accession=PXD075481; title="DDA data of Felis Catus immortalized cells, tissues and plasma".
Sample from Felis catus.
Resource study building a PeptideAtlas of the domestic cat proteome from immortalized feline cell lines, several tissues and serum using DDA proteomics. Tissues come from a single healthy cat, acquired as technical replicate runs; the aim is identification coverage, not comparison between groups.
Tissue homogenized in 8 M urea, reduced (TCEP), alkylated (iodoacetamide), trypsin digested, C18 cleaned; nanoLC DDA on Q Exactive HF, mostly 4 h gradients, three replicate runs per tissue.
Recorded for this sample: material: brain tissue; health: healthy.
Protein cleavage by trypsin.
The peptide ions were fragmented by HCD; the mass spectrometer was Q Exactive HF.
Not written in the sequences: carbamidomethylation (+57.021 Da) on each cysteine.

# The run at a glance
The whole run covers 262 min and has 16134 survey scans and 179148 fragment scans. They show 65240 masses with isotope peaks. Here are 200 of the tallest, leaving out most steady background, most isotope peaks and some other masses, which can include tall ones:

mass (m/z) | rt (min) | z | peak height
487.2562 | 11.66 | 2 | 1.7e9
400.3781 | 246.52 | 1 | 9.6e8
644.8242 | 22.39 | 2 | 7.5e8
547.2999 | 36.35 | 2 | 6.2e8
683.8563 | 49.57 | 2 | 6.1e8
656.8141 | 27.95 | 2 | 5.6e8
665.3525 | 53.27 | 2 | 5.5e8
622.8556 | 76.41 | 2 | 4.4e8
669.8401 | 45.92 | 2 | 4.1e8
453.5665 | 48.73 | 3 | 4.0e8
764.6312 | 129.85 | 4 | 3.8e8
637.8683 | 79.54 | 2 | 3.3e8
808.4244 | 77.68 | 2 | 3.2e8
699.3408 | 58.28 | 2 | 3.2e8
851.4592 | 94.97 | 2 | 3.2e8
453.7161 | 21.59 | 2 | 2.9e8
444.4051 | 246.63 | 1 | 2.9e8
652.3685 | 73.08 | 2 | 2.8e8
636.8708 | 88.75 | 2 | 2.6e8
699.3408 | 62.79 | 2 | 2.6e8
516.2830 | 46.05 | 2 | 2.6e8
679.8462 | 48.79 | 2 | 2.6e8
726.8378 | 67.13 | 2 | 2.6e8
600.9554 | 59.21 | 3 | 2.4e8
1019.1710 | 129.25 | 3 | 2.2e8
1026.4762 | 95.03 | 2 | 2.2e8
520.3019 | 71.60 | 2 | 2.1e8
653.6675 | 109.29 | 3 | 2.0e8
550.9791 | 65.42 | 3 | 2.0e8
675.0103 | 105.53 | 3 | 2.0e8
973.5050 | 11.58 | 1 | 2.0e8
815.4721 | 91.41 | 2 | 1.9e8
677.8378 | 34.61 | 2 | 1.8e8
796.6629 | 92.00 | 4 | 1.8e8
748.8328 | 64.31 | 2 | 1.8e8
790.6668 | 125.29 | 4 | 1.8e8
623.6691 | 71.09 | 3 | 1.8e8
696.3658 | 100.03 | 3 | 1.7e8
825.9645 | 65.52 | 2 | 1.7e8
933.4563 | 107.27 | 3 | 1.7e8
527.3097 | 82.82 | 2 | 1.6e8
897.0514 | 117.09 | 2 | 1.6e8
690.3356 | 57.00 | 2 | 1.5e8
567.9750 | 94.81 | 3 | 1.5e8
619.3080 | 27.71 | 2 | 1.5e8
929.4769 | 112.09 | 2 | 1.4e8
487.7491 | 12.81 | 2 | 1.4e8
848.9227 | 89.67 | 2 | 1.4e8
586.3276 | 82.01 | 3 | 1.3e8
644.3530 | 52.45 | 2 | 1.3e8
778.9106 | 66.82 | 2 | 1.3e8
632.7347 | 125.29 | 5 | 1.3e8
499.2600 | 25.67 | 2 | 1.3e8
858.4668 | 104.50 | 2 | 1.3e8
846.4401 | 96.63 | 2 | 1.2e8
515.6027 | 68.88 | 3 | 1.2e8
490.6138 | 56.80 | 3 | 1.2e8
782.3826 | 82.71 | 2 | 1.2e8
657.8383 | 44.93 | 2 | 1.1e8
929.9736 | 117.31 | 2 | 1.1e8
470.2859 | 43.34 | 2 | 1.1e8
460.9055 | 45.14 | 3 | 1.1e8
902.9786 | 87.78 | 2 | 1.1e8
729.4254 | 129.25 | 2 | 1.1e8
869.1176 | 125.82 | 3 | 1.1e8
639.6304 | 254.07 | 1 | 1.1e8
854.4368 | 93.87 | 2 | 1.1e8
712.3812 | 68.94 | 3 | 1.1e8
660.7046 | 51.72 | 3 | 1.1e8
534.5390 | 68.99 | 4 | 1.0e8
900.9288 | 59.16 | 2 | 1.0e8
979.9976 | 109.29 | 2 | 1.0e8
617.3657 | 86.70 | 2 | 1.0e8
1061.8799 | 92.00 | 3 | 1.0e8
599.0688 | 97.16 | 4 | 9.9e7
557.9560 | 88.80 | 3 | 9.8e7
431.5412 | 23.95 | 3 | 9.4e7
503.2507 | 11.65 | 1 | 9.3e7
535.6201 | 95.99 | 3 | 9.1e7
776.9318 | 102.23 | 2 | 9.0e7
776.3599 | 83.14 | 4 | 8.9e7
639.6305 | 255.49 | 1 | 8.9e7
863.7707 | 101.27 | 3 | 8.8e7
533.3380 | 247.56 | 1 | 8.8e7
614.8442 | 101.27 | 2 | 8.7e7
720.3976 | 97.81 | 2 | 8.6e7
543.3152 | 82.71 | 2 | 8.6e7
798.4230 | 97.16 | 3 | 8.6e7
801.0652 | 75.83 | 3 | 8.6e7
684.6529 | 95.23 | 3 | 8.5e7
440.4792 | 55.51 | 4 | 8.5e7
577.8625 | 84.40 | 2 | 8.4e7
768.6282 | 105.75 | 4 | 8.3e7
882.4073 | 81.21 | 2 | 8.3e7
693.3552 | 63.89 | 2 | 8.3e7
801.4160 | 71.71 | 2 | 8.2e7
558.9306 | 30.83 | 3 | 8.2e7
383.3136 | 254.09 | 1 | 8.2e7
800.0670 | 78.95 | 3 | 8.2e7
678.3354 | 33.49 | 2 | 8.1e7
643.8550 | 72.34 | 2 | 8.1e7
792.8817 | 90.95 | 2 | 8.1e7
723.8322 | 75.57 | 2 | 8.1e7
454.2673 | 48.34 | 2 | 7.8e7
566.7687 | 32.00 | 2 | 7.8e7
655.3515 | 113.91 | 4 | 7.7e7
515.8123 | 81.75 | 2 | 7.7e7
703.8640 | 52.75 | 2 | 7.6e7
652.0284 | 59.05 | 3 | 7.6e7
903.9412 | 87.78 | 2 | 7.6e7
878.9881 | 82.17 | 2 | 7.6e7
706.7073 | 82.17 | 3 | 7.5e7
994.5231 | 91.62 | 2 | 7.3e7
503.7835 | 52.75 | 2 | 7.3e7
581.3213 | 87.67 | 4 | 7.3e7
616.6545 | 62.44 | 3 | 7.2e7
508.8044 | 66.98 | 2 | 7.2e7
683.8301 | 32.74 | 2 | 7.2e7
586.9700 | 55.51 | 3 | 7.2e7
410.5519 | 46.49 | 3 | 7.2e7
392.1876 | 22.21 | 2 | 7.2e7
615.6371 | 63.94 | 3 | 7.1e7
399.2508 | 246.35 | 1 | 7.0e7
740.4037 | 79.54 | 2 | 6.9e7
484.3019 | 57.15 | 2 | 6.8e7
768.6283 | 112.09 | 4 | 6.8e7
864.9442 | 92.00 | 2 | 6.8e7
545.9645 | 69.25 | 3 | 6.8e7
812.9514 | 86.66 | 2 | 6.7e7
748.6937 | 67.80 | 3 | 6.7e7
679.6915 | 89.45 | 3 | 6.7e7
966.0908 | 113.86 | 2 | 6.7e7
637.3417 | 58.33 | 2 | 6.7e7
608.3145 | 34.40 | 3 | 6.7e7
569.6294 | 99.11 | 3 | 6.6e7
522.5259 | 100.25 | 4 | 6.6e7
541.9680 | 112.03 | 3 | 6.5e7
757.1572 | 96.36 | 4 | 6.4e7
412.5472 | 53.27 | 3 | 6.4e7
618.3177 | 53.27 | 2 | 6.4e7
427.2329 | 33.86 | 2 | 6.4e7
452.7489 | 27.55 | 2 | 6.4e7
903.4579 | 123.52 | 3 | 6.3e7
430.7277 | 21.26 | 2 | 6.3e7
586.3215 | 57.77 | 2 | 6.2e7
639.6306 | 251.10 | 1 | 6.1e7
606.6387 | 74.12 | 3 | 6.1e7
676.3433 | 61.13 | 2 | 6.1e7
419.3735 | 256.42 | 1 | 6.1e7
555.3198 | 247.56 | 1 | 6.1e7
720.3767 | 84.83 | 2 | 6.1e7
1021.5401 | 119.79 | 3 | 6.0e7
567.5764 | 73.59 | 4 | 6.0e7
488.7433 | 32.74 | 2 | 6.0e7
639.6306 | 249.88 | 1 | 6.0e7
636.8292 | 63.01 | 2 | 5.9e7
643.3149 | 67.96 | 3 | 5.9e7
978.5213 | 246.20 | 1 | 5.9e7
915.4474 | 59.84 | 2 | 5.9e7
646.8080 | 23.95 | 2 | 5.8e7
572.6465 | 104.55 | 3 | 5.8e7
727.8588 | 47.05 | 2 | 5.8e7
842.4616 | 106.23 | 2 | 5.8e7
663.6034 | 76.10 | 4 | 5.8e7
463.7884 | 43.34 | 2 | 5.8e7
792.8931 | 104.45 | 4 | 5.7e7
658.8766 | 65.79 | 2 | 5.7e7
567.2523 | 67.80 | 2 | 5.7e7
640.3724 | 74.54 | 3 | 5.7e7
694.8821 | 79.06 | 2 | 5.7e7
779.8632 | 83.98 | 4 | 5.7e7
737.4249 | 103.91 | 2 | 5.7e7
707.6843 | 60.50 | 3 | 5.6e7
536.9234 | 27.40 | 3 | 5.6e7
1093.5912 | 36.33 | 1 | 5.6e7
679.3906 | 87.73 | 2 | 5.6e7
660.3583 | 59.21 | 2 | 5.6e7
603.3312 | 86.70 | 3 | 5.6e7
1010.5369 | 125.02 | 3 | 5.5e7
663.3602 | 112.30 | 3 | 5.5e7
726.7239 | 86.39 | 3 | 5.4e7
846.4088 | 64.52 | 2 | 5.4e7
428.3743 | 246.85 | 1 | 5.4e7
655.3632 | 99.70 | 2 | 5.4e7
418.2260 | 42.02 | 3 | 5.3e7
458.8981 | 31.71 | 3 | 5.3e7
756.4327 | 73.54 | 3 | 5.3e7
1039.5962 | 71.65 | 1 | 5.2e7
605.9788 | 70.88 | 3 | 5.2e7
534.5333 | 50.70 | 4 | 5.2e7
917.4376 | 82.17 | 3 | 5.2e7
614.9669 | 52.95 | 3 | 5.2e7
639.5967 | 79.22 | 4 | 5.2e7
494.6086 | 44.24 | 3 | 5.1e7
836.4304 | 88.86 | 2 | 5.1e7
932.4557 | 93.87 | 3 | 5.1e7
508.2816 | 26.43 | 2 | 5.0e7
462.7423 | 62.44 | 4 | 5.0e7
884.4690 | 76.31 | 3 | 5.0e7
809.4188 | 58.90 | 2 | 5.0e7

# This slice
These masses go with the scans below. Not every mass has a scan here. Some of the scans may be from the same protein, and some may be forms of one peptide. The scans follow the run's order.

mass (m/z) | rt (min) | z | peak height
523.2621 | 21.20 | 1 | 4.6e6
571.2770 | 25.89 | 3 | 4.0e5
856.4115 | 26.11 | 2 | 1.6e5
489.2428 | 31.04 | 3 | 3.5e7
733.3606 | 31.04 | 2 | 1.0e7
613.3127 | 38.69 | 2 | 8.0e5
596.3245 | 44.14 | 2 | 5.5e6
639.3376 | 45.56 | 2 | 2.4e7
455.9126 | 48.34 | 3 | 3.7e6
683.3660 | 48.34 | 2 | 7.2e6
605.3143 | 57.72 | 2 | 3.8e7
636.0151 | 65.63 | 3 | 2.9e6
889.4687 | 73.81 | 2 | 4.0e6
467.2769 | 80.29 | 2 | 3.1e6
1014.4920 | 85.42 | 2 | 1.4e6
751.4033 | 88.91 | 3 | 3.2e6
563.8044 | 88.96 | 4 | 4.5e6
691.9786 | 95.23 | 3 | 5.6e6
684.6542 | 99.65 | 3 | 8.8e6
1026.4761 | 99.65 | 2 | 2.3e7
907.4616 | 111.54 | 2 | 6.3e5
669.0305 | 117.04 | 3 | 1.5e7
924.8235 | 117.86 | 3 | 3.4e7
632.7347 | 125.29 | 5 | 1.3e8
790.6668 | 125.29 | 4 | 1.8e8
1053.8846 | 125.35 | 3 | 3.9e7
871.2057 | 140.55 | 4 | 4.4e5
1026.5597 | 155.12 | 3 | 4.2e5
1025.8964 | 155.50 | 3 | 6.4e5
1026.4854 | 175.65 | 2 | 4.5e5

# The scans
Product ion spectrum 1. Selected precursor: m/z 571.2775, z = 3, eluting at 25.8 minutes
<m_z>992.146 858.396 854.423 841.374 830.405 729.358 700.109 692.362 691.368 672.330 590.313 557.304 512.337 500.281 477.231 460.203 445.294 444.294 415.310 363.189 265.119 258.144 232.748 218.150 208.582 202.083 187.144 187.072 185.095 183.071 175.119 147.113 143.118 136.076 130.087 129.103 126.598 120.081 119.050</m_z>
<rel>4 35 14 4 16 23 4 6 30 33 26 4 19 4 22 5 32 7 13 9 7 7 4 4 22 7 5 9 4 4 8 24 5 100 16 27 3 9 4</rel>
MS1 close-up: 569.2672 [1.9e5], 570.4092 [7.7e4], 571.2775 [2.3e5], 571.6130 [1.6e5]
Rank 1: LRTEGDGEYTLNSEK
Probability correct: 0.99
Protein: Haptoglobin (E3UTY9)
Assigned peaks:
- y1-H2O, 129.103
- y1-NH3, 130.087
- immonium Y, 136.076
- y1, 147.113
- internal EG, 187.072
- internal NS, 202.083
- y2-H2O, 258.144
- internal YT, 265.119
- y3, 363.189
- y4-NH3, 460.203
- y4, 477.231
- b4, 500.281
- b5, 557.304
- y5, 590.313
- b6, 672.330
- y6, 691.368
- b7, 729.358
- a8, 830.405
- b8-NH3, 841.374
- y7, 854.423
- b8, 858.396

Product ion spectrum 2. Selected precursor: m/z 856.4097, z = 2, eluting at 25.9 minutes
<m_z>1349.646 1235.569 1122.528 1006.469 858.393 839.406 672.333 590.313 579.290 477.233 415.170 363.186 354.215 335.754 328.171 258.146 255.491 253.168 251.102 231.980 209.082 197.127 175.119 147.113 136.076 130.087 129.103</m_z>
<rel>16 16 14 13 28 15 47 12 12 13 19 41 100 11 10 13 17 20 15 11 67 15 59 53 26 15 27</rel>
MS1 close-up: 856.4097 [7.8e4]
The same neutral mass as scan 1, in a different charge state and at about the same time. Recurring here: that scan's b6, b8, y1, y3, y4 and y5.
Rank 1: LRTEGDGEYTLNSEK
Probability correct: 0.90
Protein: Haptoglobin (E3UTY9)
Assigned peaks:
- y1-H2O, 129.103
- y1-NH3, 130.087
- immonium Y, 136.076
- y1, 147.113
- b2-NH3, 253.168
- y2-H2O, 258.146
- b3-NH3, 354.215
- y3, 363.186
- y4, 477.233
- y5, 590.313
- b6, 672.333
- b8, 858.393
- b10, 1122.528
- b11, 1235.569
- b12, 1349.646

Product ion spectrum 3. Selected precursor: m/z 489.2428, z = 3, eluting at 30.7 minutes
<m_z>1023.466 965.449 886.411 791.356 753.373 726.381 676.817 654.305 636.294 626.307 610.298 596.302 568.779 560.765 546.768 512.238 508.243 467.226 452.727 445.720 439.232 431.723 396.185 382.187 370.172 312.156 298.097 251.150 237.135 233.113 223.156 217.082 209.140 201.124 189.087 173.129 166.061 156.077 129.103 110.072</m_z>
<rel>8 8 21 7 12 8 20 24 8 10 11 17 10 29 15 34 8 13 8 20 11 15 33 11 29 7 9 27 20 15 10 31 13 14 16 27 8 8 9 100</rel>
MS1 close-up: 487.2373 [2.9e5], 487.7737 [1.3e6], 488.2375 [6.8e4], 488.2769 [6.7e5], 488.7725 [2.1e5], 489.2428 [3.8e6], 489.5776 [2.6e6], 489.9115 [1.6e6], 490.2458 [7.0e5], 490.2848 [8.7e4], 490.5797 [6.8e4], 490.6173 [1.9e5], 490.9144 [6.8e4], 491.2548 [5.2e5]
Rank 1: LSELHCDKLHVD
Probability correct: 0.99
Protein: Hemoglobin subunit beta-A/B (HBB, P07412) (or a close relative)
Assigned peaks:
- immonium H, 110.072
- a2, 173.129
- internal SE-CO, 189.087
- b2, 201.124
- internal HV-CO, 209.140
- internal SE, 217.082
- internal LH-CO, 223.156
- y2, 233.113
- internal HV, 237.135
- internal LH, 251.150
- internal HC, 298.097
- b3-H2O, 312.156
- y3, 370.172
- internal SELH, 467.226
- y8^2+, 512.238
- y9^2+, 568.779
- y11^2+, 676.817
- y6, 726.381
- y7, 886.411
- b8-H2O, 965.449
- y8, 1023.466

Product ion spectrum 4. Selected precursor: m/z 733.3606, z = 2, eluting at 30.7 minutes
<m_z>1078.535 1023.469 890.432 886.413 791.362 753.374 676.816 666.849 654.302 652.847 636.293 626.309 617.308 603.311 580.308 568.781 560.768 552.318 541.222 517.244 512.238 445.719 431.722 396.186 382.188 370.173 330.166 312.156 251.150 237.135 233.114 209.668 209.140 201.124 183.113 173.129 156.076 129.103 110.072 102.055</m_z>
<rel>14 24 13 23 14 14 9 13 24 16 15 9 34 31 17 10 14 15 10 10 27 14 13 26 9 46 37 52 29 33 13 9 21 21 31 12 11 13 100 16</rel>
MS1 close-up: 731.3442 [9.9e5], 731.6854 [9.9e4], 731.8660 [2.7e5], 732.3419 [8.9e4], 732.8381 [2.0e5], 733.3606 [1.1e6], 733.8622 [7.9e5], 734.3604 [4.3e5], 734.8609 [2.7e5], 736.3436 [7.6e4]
The same neutral mass as scan 3, in a different charge state and at about the same time. The peaks in common include scan 3's b2, y2, y3, y7, y8, y8^2+, y9^2+ and y11^2+.
Rank 1: LSELHCDKLHVD
Probability correct: 0.99
Protein: Hemoglobin subunit beta-A/B (HBB, P07412) (or a close relative)
Assigned peaks:
- immonium E, 102.055
- immonium H, 110.072
- a2, 173.129
- b2-H2O, 183.113
- b2, 201.124
- internal HV-CO, 209.140
- y2, 233.114
- internal HV, 237.135
- internal LH, 251.150
- b3-H2O, 312.156
- b3, 330.166
- y3, 370.173
- y8^2+, 512.238
- internal CDKL, 517.244
- internal HCDK, 541.222
- a5, 552.318
- y9^2+, 568.781
- b5, 580.308
- b10^2+, 617.308
- b11^2+, 666.849
- y11^2+, 676.816
- y7, 886.413
- y8, 1023.469
- b9-H2O, 1078.535

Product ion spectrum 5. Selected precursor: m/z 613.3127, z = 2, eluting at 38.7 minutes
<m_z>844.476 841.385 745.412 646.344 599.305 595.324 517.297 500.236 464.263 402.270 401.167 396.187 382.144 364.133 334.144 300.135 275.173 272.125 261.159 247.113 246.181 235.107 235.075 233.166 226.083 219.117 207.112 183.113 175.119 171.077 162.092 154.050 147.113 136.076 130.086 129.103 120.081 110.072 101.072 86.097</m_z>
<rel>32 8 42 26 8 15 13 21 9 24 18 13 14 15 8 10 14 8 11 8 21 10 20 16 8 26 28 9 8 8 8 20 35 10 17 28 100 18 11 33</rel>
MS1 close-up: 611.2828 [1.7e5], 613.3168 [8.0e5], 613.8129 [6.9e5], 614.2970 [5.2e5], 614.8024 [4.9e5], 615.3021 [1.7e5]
Rank 1: FSM[+15.9949]VVEDGVVK
Probability correct: 0.99
Protein: Peroxiredoxin-5 (A0ABI7YRC6)
Assigned peaks:
- immonium F, 120.081
- y1-H2O, 129.103
- y1-NH3, 130.086
- y1, 147.113
- a2, 207.112
- internal M[+15.9949]V-CO, 219.117
- internal SM[+15.9949], 235.075
- b2, 235.107
- y2, 246.181
- internal M[+15.9949]V, 247.113
- internal DGV, 272.125
- internal SM[+15.9949]V, 334.144
- b3-H2O, 364.133
- b3, 382.144
- internal VEDG, 401.167
- y4, 402.270
- y5, 517.297
- y6, 646.344
- y7, 745.412
- y8, 844.476

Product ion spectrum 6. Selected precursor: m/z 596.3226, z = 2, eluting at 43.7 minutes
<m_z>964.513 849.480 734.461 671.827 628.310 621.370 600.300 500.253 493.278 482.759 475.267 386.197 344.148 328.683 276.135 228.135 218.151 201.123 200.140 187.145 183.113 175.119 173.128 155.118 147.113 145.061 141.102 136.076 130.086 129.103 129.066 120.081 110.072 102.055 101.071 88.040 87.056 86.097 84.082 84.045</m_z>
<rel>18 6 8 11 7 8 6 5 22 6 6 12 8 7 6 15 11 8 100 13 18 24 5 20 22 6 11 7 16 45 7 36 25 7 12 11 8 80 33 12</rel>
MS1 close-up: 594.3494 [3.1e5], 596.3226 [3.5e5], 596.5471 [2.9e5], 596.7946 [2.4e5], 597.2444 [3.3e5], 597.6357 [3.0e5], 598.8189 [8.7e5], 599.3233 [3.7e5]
Rank 1: NIDDLKGAFAK
Probability correct: 0.99
Protein: Hemoglobin subunit beta-A/B (HBB, P07412) (or a close relative)
Assigned peaks:
- immonium K-NH3, 84.082
- immonium L/I, 86.097
- a1, 87.056
- immonium D, 88.040
- internal GA-CO, 101.071
- immonium F, 120.081
- internal GA, 129.066
- y1-H2O, 129.103
- y1-NH3, 130.086
- y1, 147.113
- a2, 200.140
- y2-NH3, 201.123
- y2, 218.151
- b2, 228.135
- internal GAF, 276.135
- internal IDD, 344.148
- y9^2+, 482.759
- y5, 493.278
- y6, 621.370
- y7, 734.461
- y8, 849.480
- y9, 964.513

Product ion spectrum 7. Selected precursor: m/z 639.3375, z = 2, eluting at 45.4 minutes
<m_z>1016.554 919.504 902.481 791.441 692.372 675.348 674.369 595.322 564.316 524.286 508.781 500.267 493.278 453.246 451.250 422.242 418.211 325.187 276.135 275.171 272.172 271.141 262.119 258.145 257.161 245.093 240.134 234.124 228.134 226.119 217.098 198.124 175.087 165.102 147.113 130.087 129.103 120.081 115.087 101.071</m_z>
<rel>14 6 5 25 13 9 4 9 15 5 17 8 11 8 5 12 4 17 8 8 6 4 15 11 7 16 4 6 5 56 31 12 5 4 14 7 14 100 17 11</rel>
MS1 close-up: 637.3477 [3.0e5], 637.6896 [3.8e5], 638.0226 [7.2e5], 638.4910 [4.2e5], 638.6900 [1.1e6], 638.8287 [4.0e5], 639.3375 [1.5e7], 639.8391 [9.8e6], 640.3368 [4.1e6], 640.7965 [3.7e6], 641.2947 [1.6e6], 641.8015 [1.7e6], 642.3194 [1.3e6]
Rank 1: FNPQVQAAFQK
Probability correct: 0.99
Protein: Hemoglobin subunit beta-A/B (HBB, P07412) (or a close relative)
Assigned peaks:
- immonium Q, 101.071
- immonium F, 120.081
- y1-H2O, 129.103
- y1-NH3, 130.087
- y1, 147.113
- internal PQ-CO, 198.124
- internal PQ, 226.119
- internal QV, 228.134
- a2, 234.124
- b2-NH3, 245.093
- y2-H2O, 257.161
- y2-NH3, 258.145
- b2, 262.119
- internal QAA, 271.141
- y2, 275.171
- internal FQ, 276.135
- internal PQV, 325.187
- internal QAAF, 418.211
- y3, 422.242
- internal PQVQ, 453.246
- y4, 493.278
- y9-NH3^2+, 500.267
- y9^2+, 508.781
- internal PQVQA, 524.286
- y5, 564.316
- internal PQVQAA, 595.322
- y6-NH3, 675.348
- y6, 692.372
- y7, 791.441
- y8-NH3, 902.481
- y8, 919.504
- y9, 1016.554

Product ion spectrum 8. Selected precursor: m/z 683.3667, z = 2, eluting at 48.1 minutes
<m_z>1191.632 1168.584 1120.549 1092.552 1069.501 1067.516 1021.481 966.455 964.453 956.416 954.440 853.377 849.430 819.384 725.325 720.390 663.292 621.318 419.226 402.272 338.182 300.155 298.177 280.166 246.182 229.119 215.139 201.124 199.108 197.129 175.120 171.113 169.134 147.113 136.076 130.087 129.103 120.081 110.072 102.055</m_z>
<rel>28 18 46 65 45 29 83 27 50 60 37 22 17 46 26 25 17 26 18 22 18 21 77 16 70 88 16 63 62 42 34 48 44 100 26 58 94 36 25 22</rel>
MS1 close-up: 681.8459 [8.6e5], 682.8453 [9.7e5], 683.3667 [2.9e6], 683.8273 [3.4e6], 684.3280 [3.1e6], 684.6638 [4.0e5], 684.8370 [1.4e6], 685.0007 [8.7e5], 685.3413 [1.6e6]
Compared with scan 5, the neutral mass is about 140.11 Da heavier. The peaks in common include that scan's y1, y2 and y4.
Rank 1: RFSMVVEDGVVK
Probability correct: 0.99
Protein: Peroxiredoxin-5 (A0ABI7YRC6)
Assigned peaks:
- immonium E, 102.055
- immonium F, 120.081
- y1-H2O, 129.103
- y1-NH3, 130.087
- y1, 147.113
- y2, 246.182
- y4, 402.272
- b5, 621.318
- b6, 720.390
- b7, 849.430
- b8, 964.453
- b9, 1021.481
- a10, 1092.552
- b10, 1120.549

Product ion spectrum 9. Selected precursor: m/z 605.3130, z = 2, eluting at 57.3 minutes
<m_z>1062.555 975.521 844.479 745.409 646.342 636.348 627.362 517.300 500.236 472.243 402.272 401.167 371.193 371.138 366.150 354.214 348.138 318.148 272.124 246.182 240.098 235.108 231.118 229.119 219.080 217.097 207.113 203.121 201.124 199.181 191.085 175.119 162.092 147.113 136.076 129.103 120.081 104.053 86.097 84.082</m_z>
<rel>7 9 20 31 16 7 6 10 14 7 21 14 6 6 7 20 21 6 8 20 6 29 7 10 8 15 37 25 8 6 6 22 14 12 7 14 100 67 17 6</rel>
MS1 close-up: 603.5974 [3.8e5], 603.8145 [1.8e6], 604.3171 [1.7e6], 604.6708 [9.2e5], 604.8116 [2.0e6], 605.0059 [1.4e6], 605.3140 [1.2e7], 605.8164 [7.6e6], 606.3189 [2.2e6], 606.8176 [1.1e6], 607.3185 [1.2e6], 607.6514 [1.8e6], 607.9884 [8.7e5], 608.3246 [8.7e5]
Compared with scan 5, the neutral mass is about 16.00 Da lighter. Recurring here: scan 5's b2, y1, y2, y4, y5, y6, y7 and y8. Moved by the same mass: scan 5's b3 to 366.150.
Rank 1: FSMVVEDGVVK
Probability correct: 0.99
Protein: Peroxiredoxin-5 (A0ABI7YRC6)
Assigned peaks:
- immonium K-NH3, 84.082
- immonium M, 104.053
- immonium F, 120.081
- y1-H2O, 129.103
- y1, 147.113
- internal SM-CO, 191.085
- internal VE-CO, 201.124
- internal MV-CO, 203.121
- a2, 207.113
- b2-H2O, 217.097
- internal SM, 219.080
- internal VE, 229.119
- internal MV, 231.118
- b2, 235.108
- y2, 246.182
- internal DGV, 272.124
- internal SMV, 318.148
- b3-H2O, 348.138
- b3, 366.150
- internal DGVV, 371.193
- internal VEDG, 401.167
- y4, 402.272
- y5, 517.300
- y6, 646.342
- y7, 745.409
- y8, 844.479
- y9, 975.521
- y10, 1062.555

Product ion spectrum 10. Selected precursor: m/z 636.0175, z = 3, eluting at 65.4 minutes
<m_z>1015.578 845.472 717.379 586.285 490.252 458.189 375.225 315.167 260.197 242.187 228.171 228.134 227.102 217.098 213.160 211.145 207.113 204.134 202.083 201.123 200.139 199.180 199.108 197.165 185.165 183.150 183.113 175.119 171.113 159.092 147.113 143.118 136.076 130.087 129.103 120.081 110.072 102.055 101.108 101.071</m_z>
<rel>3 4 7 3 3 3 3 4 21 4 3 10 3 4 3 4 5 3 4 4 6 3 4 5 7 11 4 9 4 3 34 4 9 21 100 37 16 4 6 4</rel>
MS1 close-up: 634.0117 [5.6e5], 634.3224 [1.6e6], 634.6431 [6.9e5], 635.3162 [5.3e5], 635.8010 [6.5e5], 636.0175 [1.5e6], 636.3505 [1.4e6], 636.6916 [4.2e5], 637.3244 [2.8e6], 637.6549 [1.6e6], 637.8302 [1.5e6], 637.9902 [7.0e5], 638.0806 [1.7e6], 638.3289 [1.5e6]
Rank 1: KVLNSFSDGLKNIDDLK
Probability correct: 0.99
Protein: Hemoglobin subunit beta-A/B (HBB, P07412) (or a close relative)
Assigned peaks:
- a1, 101.108
- immonium F, 120.081
- y1-H2O, 129.103
- y1-NH3, 130.087
- y1, 147.113
- b2-NH3, 211.145
- b2, 228.171
- y2-H2O, 242.187
- y2, 260.197
- internal LNS, 315.167
- y3, 375.225
- internal NIDD, 458.189
- y4, 490.252
- y6, 717.379
- y7, 845.472
- y9, 1015.578

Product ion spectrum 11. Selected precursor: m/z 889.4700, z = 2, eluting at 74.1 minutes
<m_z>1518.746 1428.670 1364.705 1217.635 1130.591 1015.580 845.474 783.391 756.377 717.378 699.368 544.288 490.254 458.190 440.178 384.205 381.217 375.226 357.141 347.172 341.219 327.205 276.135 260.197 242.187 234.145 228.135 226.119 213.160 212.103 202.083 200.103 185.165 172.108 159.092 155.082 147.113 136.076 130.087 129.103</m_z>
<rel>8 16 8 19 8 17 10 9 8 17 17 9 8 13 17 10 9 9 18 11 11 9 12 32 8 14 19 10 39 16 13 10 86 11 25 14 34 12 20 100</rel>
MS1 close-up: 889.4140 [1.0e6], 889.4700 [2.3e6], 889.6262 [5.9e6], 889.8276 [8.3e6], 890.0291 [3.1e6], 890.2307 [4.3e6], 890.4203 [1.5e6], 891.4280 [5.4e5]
Compared with scan 10, this peptide measures about 128.11 Da lighter. Recurring here: that scan's y1, y2, y3, y4, y6, y7 and y9.
Rank 1: VLNSFSDGLKNIDDLK
Probability correct: 0.99
Protein: Hemoglobin subunit beta-A/B (HBB, P07412) (or a close relative)
Assigned peaks:
- y1-H2O, 129.103
- y1-NH3, 130.087
- y1, 147.113
- a2, 185.165
- internal NS, 202.083
- b2, 213.160
- internal LN, 228.135
- y2-H2O, 242.187
- y2, 260.197
- b3, 327.205
- y3, 375.226
- internal NIDD, 458.190
- y4, 490.254
- y6-H2O, 699.368
- y6, 717.378
- y14^2+, 783.391
- y7, 845.474
- y9, 1015.580
- y11, 1217.635
- y12, 1364.705
- b14, 1518.746

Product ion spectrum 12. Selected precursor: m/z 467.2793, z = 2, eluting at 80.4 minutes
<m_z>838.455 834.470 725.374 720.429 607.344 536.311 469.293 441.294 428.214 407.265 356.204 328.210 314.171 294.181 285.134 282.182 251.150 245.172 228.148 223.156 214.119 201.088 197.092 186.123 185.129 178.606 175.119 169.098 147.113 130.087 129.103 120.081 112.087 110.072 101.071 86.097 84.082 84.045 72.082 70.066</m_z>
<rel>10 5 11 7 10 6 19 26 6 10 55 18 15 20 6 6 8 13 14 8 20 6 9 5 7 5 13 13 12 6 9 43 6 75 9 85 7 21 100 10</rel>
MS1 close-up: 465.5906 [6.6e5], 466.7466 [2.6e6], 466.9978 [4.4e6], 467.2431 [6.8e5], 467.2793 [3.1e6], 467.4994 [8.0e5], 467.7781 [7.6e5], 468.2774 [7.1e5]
Rank 1: VNLAELFK
Probability correct: 0.99
Protein: Peroxiredoxin-5 (A0ABI7YRC6)
Assigned peaks:
- immonium V, 72.082
- immonium E-H2O, 84.045
- immonium K-NH3, 84.082
- immonium L/I, 86.097
- immonium F, 120.081
- y1-H2O, 129.103
- y1-NH3, 130.087
- y1, 147.113
- internal LA, 185.129
- a2, 186.123
- b2-NH3, 197.092
- internal AE, 201.088
- b2, 214.119
- y2, 294.181
- internal LAE, 314.171
- y3, 407.265
- internal NLAE, 428.214
- y4, 536.311
- y5, 607.344
- y6, 720.429
- y7, 834.470

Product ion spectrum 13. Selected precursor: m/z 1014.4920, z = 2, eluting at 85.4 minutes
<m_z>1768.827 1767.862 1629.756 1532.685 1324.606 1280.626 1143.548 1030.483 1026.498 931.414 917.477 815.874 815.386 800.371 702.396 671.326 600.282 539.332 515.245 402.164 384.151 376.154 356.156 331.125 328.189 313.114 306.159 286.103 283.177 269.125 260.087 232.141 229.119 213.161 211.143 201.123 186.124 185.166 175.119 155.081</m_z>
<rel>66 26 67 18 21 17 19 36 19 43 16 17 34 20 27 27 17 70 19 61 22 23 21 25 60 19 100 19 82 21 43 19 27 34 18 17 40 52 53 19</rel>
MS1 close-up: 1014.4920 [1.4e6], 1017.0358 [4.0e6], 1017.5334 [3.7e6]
Rank 1: VLDAPGGGSMLVMEHLDMR
Probability correct: 0.99
Protein: protein-ribulosamine 3-kinase (FN3KRP, A0ABI7WIG1)
Assigned peaks:
- internal PG, 155.081
- y1, 175.119
- a2, 185.166
- internal LD-CO, 201.123
- b2, 213.161
- internal LD, 229.119
- internal PGGG, 269.125
- y2, 306.159
- b3, 328.189
- internal PGGGS, 356.156
- y5, 671.326
- y6, 800.371
- y15^2+, 815.386
- y7, 931.414
- y8, 1030.483
- y9, 1143.548
- y14, 1532.685
- y15, 1629.756

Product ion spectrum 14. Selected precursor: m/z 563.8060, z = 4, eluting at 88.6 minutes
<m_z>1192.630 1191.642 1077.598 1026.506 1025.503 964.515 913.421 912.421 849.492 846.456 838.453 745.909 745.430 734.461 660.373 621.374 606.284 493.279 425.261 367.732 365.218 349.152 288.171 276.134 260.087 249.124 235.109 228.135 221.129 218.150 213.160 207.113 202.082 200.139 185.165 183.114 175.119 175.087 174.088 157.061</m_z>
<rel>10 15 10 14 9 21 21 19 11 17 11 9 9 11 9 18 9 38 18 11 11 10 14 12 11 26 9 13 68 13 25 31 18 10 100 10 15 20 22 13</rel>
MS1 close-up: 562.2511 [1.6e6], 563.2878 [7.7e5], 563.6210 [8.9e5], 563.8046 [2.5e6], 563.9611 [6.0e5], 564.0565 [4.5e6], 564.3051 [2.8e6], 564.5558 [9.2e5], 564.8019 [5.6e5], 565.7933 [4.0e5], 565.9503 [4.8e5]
Against scan 11, this peptide measures about 474.27 Da heavier. Recurring here: that scan's b2. Shifted by that mass: that scan's y1 to 621.374 (y6 here), y2 to 734.461 (y7 here), y3 to 849.492 (y8 here), y4 to 964.515 (y9 here), y6 to 1191.642 (y11 here).
Rank 1: VLNSFSDGLKNIDDLKGAFAK
Probability correct: 0.99
Protein: Hemoglobin subunit beta-A/B (HBB, P07412) (or a close relative)
Assigned peaks:
- internal NS-CO, 174.088
- y3^2+, 183.114
- a2, 185.165
- y2-H2O, 200.139
- internal NS, 202.082
- internal SF-CO, 207.113
- b2, 213.160
- y2, 218.150
- internal LN, 228.135
- internal SF, 235.109
- internal SDG, 260.087
- internal GAF, 276.134
- internal NSF, 349.152
- y3, 365.218
- y7^2+, 367.732
- y5, 493.279
- y6, 621.374
- y12^2+, 660.373
- y7, 734.461
- y14^2+, 745.430
- y16^2+, 846.456
- y8, 849.492
- y9, 964.515
- y10, 1077.598
- y11, 1191.642

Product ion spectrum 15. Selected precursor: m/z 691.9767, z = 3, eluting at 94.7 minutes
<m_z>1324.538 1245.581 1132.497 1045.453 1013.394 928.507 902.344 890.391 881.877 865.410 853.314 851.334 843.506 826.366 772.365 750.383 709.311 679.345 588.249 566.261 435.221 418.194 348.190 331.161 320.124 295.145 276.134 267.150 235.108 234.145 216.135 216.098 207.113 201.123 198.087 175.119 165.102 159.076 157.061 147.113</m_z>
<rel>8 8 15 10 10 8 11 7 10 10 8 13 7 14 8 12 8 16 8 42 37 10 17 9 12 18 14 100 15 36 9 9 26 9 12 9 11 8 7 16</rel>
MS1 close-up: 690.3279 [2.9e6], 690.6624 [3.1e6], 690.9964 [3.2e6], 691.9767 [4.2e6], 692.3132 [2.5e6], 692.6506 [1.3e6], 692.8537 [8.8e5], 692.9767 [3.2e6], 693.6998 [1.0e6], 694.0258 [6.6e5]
Rank 1: no reliable match

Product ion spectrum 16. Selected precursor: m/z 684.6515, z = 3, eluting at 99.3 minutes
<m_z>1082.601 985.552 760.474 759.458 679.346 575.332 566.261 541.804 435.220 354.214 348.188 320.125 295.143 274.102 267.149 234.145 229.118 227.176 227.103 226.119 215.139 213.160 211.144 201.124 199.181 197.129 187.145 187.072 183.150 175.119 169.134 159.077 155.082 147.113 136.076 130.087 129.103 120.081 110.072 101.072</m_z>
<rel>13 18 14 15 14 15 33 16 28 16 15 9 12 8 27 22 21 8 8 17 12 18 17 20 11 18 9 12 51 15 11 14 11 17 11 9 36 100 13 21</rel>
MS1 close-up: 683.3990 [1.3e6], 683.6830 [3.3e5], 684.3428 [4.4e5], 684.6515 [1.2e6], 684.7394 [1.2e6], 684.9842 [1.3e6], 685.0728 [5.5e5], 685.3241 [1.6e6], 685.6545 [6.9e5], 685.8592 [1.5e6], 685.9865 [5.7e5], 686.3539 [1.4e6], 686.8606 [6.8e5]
Rank 1: FFQSFGDLSSADAIMSNSK
Probability correct: 0.90
Protein: a variant or close relative of Hemoglobin subunit beta-A/B (HBB, P07412)
Assigned peaks:
- immonium Q, 101.072
- immonium F, 120.081
- y1-H2O, 129.103
- y1-NH3, 130.087
- y1, 147.113
- y2, 234.145
- a2, 267.149
- internal SAD, 274.102
- b2, 295.143
- internal FGD, 320.125
- y3, 348.188
- y4, 435.220
- y5, 566.261
- y6, 679.346

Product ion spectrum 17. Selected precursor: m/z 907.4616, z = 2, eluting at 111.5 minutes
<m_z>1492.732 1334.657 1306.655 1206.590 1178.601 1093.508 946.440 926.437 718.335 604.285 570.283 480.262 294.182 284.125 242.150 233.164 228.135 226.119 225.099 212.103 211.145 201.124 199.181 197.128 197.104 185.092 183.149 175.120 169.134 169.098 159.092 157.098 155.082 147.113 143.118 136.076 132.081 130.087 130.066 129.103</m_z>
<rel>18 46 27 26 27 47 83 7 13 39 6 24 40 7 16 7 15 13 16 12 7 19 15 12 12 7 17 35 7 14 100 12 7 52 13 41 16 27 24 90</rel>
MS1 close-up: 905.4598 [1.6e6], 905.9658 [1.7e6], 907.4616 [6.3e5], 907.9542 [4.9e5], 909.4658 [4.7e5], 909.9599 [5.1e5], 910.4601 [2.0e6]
Rank 1: GRFQDNLDFIQWFK
Probability correct: 0.99
Protein: Microtubule associated protein RP/EB family member 2 (MAPRE2, A0ABI7XK63)
Assigned peaks:
- y1-H2O, 129.103
- y1-NH3, 130.087
- y1, 147.113
- immonium W, 159.092
- b2-NH3, 197.104
- internal NL, 228.135
- internal IQ, 242.150
- y2, 294.182
- y3, 480.262
- b5, 604.285
- b6, 718.335
- b8, 946.440
- b9, 1093.508
- a10, 1178.601
- b10, 1206.590
- a11, 1306.655
- b11, 1334.657

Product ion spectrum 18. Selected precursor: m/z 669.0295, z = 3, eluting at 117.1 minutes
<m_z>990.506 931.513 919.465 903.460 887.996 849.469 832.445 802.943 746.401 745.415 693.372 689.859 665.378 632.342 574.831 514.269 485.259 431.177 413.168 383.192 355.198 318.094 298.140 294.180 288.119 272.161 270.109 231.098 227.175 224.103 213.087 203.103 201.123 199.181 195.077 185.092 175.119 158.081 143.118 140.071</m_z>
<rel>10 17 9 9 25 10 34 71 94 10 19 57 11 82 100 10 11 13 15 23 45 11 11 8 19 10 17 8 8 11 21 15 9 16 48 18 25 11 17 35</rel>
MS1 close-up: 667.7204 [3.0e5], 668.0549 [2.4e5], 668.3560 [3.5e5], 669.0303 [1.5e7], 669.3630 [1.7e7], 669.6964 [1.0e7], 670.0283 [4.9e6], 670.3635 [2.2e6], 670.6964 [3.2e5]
Rank 1: ETGLLLDDSLVSLFGNRR
Probability correct: 0.99
Protein: Peroxiredoxin-5 (A0ABI7YRC6)
Assigned peaks:
- y1, 175.119
- internal LL-CO, 199.181
- internal SL, 201.123
- a2, 203.103
- b2-H2O, 213.087
- internal LL, 227.175
- b2, 231.098
- b3-H2O, 270.109
- internal TGL, 272.161
- b3, 288.119
- internal DDS, 318.094
- b4-H2O, 383.192
- internal LDDS, 431.177
- y4-NH3, 485.259
- y10^2+, 574.831
- y11^2+, 632.342
- y12^2+, 689.859
- y6-NH3, 745.415
- y13^2+, 746.401
- y14^2+, 802.943
- y7-NH3, 832.445
- y7, 849.469
- y16^2+, 887.996
- y8-NH3, 931.513

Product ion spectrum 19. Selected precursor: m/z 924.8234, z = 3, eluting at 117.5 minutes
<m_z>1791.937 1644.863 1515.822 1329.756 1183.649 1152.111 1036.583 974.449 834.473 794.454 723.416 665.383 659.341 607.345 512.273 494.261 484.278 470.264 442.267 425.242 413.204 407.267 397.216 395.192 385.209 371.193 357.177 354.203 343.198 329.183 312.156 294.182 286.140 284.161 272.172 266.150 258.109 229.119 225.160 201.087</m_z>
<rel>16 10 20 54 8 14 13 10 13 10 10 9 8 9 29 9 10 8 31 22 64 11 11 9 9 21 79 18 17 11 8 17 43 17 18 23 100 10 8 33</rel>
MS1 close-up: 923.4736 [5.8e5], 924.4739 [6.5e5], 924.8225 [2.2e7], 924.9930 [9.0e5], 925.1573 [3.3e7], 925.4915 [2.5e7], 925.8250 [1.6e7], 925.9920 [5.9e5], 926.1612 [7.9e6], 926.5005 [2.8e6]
Relative to scan 12, this peptide measures about 1838.90 Da heavier. Shared peaks include scan 12's y2, y3, y5 and y7.
Rank 1: VGEAIPSVEVFEGEPGNKVNLAELFK
Probability correct: 0.90
Protein: Peroxiredoxin-5 (A0ABI7YRC6)
Assigned peaks:
- internal GEA, 258.109
- internal PSV-H2O, 266.150
- internal PSV, 284.161
- b3, 286.140
- y2, 294.182
- a4, 329.183
- b4, 357.177
- internal GEAI, 371.193
- y3, 407.267
- internal PSVE, 413.204
- a5, 442.267
- b5, 470.264
- internal PSVEV, 512.273
- y5, 607.345
- internal PSVEVF, 659.341
- y12^2+, 665.383
- y7, 834.473
- y21^2+, 1152.111
- y12, 1329.756
- y14, 1515.822
- y15, 1644.863
- y16, 1791.937

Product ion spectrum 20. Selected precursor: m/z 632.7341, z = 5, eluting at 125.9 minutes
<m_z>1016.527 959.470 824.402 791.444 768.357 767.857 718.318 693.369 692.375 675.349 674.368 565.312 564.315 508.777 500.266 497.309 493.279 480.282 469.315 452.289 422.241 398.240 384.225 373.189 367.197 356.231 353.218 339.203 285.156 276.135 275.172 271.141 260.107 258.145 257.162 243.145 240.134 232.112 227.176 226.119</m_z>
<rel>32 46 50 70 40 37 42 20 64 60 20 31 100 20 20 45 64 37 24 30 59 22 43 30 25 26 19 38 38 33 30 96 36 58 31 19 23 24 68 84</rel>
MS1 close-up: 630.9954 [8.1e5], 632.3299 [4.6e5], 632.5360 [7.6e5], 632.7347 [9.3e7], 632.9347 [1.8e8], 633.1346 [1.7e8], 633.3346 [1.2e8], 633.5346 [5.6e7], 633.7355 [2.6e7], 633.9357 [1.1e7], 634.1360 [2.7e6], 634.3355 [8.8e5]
Relative to scan 7, the neutral mass is about 1881.97 Da heavier. The peaks in common include that scan's y2, y3, y4, y5, y6, y7 and y9^2+.
Rank 1: LLGNVLVCVLAHHFGHDFNPQVQAAFQK
Probability correct: 0.90
Protein: Hemoglobin subunit beta-A/B (HBB, P07412) (or a close relative)
Assigned peaks:
- internal PQ, 226.119
- b2, 227.176
- internal VC-CO, 232.112
- y2-H2O, 257.162
- y2-NH3, 258.145
- internal VC, 260.107
- internal GNV, 271.141
- y2, 275.172
- internal FQ, 276.135
- internal LGN, 285.156
- internal LVC, 373.189
- internal LGNV, 384.225
- b4, 398.240
- y3, 422.241
- a5, 469.315
- b5-NH3, 480.282
- y4, 493.279
- b5, 497.309
- y9-NH3^2+, 500.266
- y9^2+, 508.777
- y5, 564.315
- y6-NH3, 675.349
- y6, 692.375
- y7, 791.444

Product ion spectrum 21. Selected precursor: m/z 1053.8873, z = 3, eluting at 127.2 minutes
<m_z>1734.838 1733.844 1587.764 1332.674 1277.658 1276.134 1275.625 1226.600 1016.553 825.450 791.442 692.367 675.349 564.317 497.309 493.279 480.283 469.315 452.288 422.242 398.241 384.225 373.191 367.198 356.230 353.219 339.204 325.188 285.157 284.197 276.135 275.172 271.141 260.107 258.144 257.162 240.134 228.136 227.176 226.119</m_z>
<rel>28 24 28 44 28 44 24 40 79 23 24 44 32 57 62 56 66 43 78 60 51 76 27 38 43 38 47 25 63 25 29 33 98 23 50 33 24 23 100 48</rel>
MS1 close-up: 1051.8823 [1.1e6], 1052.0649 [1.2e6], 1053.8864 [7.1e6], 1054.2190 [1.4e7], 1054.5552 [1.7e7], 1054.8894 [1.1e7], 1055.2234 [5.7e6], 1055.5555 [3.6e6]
Same neutral mass as scan 20, in a different charge state. The peaks in common include scan 20's b4, b5, y2, y3, y4, y5, y6 and y7.
Rank 1: LLGNVLVCVLAHHFGHDFNPQVQAAFQK
Probability correct: 0.99
Protein: Hemoglobin subunit beta-A/B (HBB, P07412) (or a close relative)
Assigned peaks:
- internal PQ, 226.119
- b2, 227.176
- internal QV, 228.136
- y2-H2O, 257.162
- y2-NH3, 258.144
- internal VC, 260.107
- internal GNV, 271.141
- y2, 275.172
- internal FQ, 276.135
- b3, 284.197
- internal LGN, 285.157
- internal PQV, 325.188
- internal LVC, 373.191
- internal LGNV, 384.225
- b4, 398.241
- y3, 422.242
- a5, 469.315
- b5-NH3, 480.283
- y4, 493.279
- b5, 497.309
- y5, 564.317
- y6-NH3, 675.349
- y6, 692.367
- y7, 791.442
- y9, 1016.553
- y22^2+, 1275.625
- y22^2+ isotope, 1276.134
- y11, 1277.658
- y15, 1733.844
- y15 isotope, 1734.838

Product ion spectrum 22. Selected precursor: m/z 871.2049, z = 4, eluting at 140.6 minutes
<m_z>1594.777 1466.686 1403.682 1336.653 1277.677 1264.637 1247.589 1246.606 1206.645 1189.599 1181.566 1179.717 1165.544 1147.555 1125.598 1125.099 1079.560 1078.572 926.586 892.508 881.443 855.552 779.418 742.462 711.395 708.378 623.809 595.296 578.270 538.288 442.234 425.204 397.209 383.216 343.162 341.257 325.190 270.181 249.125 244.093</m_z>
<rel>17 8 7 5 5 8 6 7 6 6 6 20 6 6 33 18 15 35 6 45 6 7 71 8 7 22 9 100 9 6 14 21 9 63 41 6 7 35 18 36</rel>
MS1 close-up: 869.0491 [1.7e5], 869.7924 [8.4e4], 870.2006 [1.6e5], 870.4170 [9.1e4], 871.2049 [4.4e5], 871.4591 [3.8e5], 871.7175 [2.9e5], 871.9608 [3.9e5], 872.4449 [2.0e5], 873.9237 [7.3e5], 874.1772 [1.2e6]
Rank 1: VGIVDQVVPEDQVHSTALSVMAQWLAIPDHAR
Probability correct: 0.90
Protein: Enoyl-CoA delta isomerase 1 (ECI1, A0ABI7WFY7)
Assigned peaks:
- internal DQ, 244.093
- b3, 270.181
- internal VDQ, 343.162
- y3, 383.216
- internal AIPD, 397.209
- internal VDQV, 442.234
- y5-NH3, 578.270
- y5, 595.296
- y6, 708.378
- b7, 711.395
- y7, 779.418
- y16-NH3^2+, 881.443
- y8, 892.508
- y9, 1078.572
- b30^3+, 1079.560
- y10-NH3, 1189.599
- y10, 1206.645
- y11, 1277.677
- y24^2+, 1336.653

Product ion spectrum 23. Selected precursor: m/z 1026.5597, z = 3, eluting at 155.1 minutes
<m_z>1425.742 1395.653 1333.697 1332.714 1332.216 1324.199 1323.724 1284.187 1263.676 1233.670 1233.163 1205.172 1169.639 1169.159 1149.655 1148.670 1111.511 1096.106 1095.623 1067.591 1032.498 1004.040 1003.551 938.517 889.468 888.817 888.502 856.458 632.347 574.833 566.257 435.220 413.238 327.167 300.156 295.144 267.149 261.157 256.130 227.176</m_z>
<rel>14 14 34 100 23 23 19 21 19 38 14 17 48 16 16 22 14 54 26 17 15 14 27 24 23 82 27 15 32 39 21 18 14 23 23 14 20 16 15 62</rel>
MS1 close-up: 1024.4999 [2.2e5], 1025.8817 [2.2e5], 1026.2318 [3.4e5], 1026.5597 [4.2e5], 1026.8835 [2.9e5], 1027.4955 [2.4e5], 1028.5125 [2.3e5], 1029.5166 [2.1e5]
Rank 1: LLADPTGAFGKETGLLLDDSLVSLFGNRR via the M+2 peak
Probability correct: 0.40
Could also be: LLADPTGAFGKETGLLLDDSLVSLFGN[+0.9840]RR via the M+1 peak (confidence 0.20)
Protein: Peroxiredoxin-5 (A0ABI7YRC6), if the peptide is right
Assigned peaks (best match):
- b2, 227.176
- internal PTG, 256.130
- internal LAD, 300.156
- internal PTGA, 327.167
- b4, 413.238
- y10^2+, 574.833
- y11^2+, 632.347
- y17^2+, 938.517
- y10, 1148.670
- y23^2+, 1233.163
- y23^2+ isotope, 1233.670
- y11, 1263.676
- y25^2+, 1332.216
- y25^2+ isotope, 1332.714

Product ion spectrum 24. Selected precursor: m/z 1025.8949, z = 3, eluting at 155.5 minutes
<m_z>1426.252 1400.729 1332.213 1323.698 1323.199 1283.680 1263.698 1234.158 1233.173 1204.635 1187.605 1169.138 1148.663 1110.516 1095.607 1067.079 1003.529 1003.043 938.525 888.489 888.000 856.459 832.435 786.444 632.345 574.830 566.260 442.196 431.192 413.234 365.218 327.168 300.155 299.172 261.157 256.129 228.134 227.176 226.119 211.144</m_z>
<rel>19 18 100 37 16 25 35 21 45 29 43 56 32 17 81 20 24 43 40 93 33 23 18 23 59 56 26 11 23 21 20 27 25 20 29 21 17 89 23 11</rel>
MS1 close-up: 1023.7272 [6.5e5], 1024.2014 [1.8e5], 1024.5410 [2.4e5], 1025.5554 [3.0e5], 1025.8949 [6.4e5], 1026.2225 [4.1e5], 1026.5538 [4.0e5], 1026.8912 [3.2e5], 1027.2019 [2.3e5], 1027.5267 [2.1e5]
Compared with scan 18, this peptide measures about 1070.60 Da heavier. The peaks in common include that scan's y10^2+, y11^2+ and y16^2+.
Rank 1: LLADPTGAFGKETGLLLDDSLVSLFGNRR
Probability correct: 0.90
Protein: Peroxiredoxin-5 (A0ABI7YRC6)
Assigned peaks:
- b2, 227.176
- internal PTG, 256.129
- internal LAD, 300.155
- internal PTGA, 327.168
- b4, 413.234
- y10^2+, 574.830
- y11^2+, 632.345
- y7-NH3, 832.435
- y16^2+, 888.000
- y17^2+, 938.525
- y18^2+, 1003.043
- y19^2+, 1067.079
- y20^2+, 1095.607
- y10, 1148.663
- y21^2+, 1169.138
- y22^2+, 1204.635
- y23^2+, 1233.173
- y11, 1263.698
- y24^2+, 1283.680
- y25-H2O^2+, 1323.199
- y25-NH3^2+, 1323.698
- y25^2+, 1332.213

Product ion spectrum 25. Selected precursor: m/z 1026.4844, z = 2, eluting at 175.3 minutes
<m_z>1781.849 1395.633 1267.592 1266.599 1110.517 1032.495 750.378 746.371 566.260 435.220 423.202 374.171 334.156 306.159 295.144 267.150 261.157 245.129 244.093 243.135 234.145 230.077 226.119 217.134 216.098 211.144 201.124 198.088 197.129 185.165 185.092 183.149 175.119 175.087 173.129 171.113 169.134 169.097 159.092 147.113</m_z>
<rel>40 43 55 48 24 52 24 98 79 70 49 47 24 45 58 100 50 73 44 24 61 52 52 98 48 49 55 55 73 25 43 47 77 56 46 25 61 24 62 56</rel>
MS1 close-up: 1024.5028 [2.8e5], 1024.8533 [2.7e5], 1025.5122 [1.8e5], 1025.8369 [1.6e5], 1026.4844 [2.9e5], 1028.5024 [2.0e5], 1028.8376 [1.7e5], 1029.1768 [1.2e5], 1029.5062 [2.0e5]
The same neutral mass as scan 16, in a different charge state, but 76 min later. Shared peaks include scan 16's b2, y1, y2, y4 and y5.
Rank 1: FFQSFGDLSSADAIMSNSK
Probability correct: 0.99
Protein: a variant or close relative of Hemoglobin subunit beta-A/B (HBB, P07412)
Assigned peaks:
- y1, 147.113
- y2, 234.145
- a2, 267.150
- b2, 295.144
- b3, 423.202
- y4, 435.220
- y5, 566.260
- y7, 750.378
- y11, 1110.517
- y14, 1395.633

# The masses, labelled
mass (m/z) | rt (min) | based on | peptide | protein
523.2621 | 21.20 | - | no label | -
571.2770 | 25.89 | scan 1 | LRTEGDGEYTLNSEK | Haptoglobin (E3UTY9)
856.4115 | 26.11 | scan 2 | LRTEGDGEYTLNSEK | Haptoglobin (E3UTY9)
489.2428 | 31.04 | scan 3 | LSELHCDKLHVD | HBB (or a close relative)
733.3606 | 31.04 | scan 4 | LSELHCDKLHVD | HBB (or a close relative)
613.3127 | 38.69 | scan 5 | FSM[+15.9949]VVEDGVVK | Peroxiredoxin-5 (A0ABI7YRC6)
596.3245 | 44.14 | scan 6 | NIDDLKGAFAK | HBB (or a close relative)
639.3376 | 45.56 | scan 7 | FNPQVQAAFQK | HBB (or a close relative)
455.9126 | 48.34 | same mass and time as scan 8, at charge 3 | RFSMVVEDGVVK | Peroxiredoxin-5 (A0ABI7YRC6)
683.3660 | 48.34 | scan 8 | RFSMVVEDGVVK | Peroxiredoxin-5 (A0ABI7YRC6)
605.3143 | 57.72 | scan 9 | FSMVVEDGVVK | Peroxiredoxin-5 (A0ABI7YRC6)
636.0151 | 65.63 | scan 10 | KVLNSFSDGLKNIDDLK | HBB (or a close relative)
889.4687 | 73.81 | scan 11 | VLNSFSDGLKNIDDLK | HBB (or a close relative)
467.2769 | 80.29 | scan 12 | VNLAELFK | Peroxiredoxin-5 (A0ABI7YRC6)
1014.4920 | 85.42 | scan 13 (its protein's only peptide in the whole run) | VLDAPGGGSMLVMEHLDMR | FN3KRP (rests on one peptide)
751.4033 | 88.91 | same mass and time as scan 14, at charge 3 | VLNSFSDGLKNIDDLKGAFAK | HBB (or a close relative)
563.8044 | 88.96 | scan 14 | VLNSFSDGLKNIDDLKGAFAK | HBB (or a close relative)
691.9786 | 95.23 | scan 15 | no label | -
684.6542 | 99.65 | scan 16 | FFQSFGDLSSADAIMSNSK | a variant or close relative of HBB
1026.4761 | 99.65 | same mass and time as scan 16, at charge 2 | FFQSFGDLSSADAIMSNSK | a variant or close relative of HBB
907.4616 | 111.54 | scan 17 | GRFQDNLDFIQWFK | MAPRE2
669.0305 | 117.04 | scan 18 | ETGLLLDDSLVSLFGNRR | Peroxiredoxin-5 (A0ABI7YRC6)
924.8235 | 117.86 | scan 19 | VGEAIPSVEVFEGEPGNKVNLAELFK | Peroxiredoxin-5 (A0ABI7YRC6)
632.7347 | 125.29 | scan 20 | LLGNVLVCVLAHHFGHDFNPQVQAAFQK | HBB (or a close relative)
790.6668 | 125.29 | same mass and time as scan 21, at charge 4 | LLGNVLVCVLAHHFGHDFNPQVQAAFQK | HBB (or a close relative)
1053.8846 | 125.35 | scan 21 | LLGNVLVCVLAHHFGHDFNPQVQAAFQK | HBB (or a close relative)
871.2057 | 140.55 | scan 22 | VGIVDQVVPEDQVHSTALSVMAQWLAIPDHAR | ECI1
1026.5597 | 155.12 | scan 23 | LLADPTGAFGKETGLLLDDSLVSLFGNRR via the M+2 peak (only a guess) | Peroxiredoxin-5 (A0ABI7YRC6), if the peptide is right
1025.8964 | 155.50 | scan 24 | LLADPTGAFGKETGLLLDDSLVSLFGNRR | Peroxiredoxin-5 (A0ABI7YRC6)
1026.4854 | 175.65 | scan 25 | FFQSFGDLSSADAIMSNSK | a variant or close relative of HBB

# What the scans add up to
- Scans 3, 4, 6, 7, 10, 11, 14, 16, 20, 21 and 25: 8 peptides of Hemoglobin subunit beta-A/B (HBB, P07412) or of its close relatives.
- Scans 5, 8, 9, 12, 18, 19 and 24: 6 peptides of Peroxiredoxin-5 (A0ABI7YRC6). These scans cover residues 4-29, 95-123 and 126-137 of its 160 residues. Scan 23 may belong here too.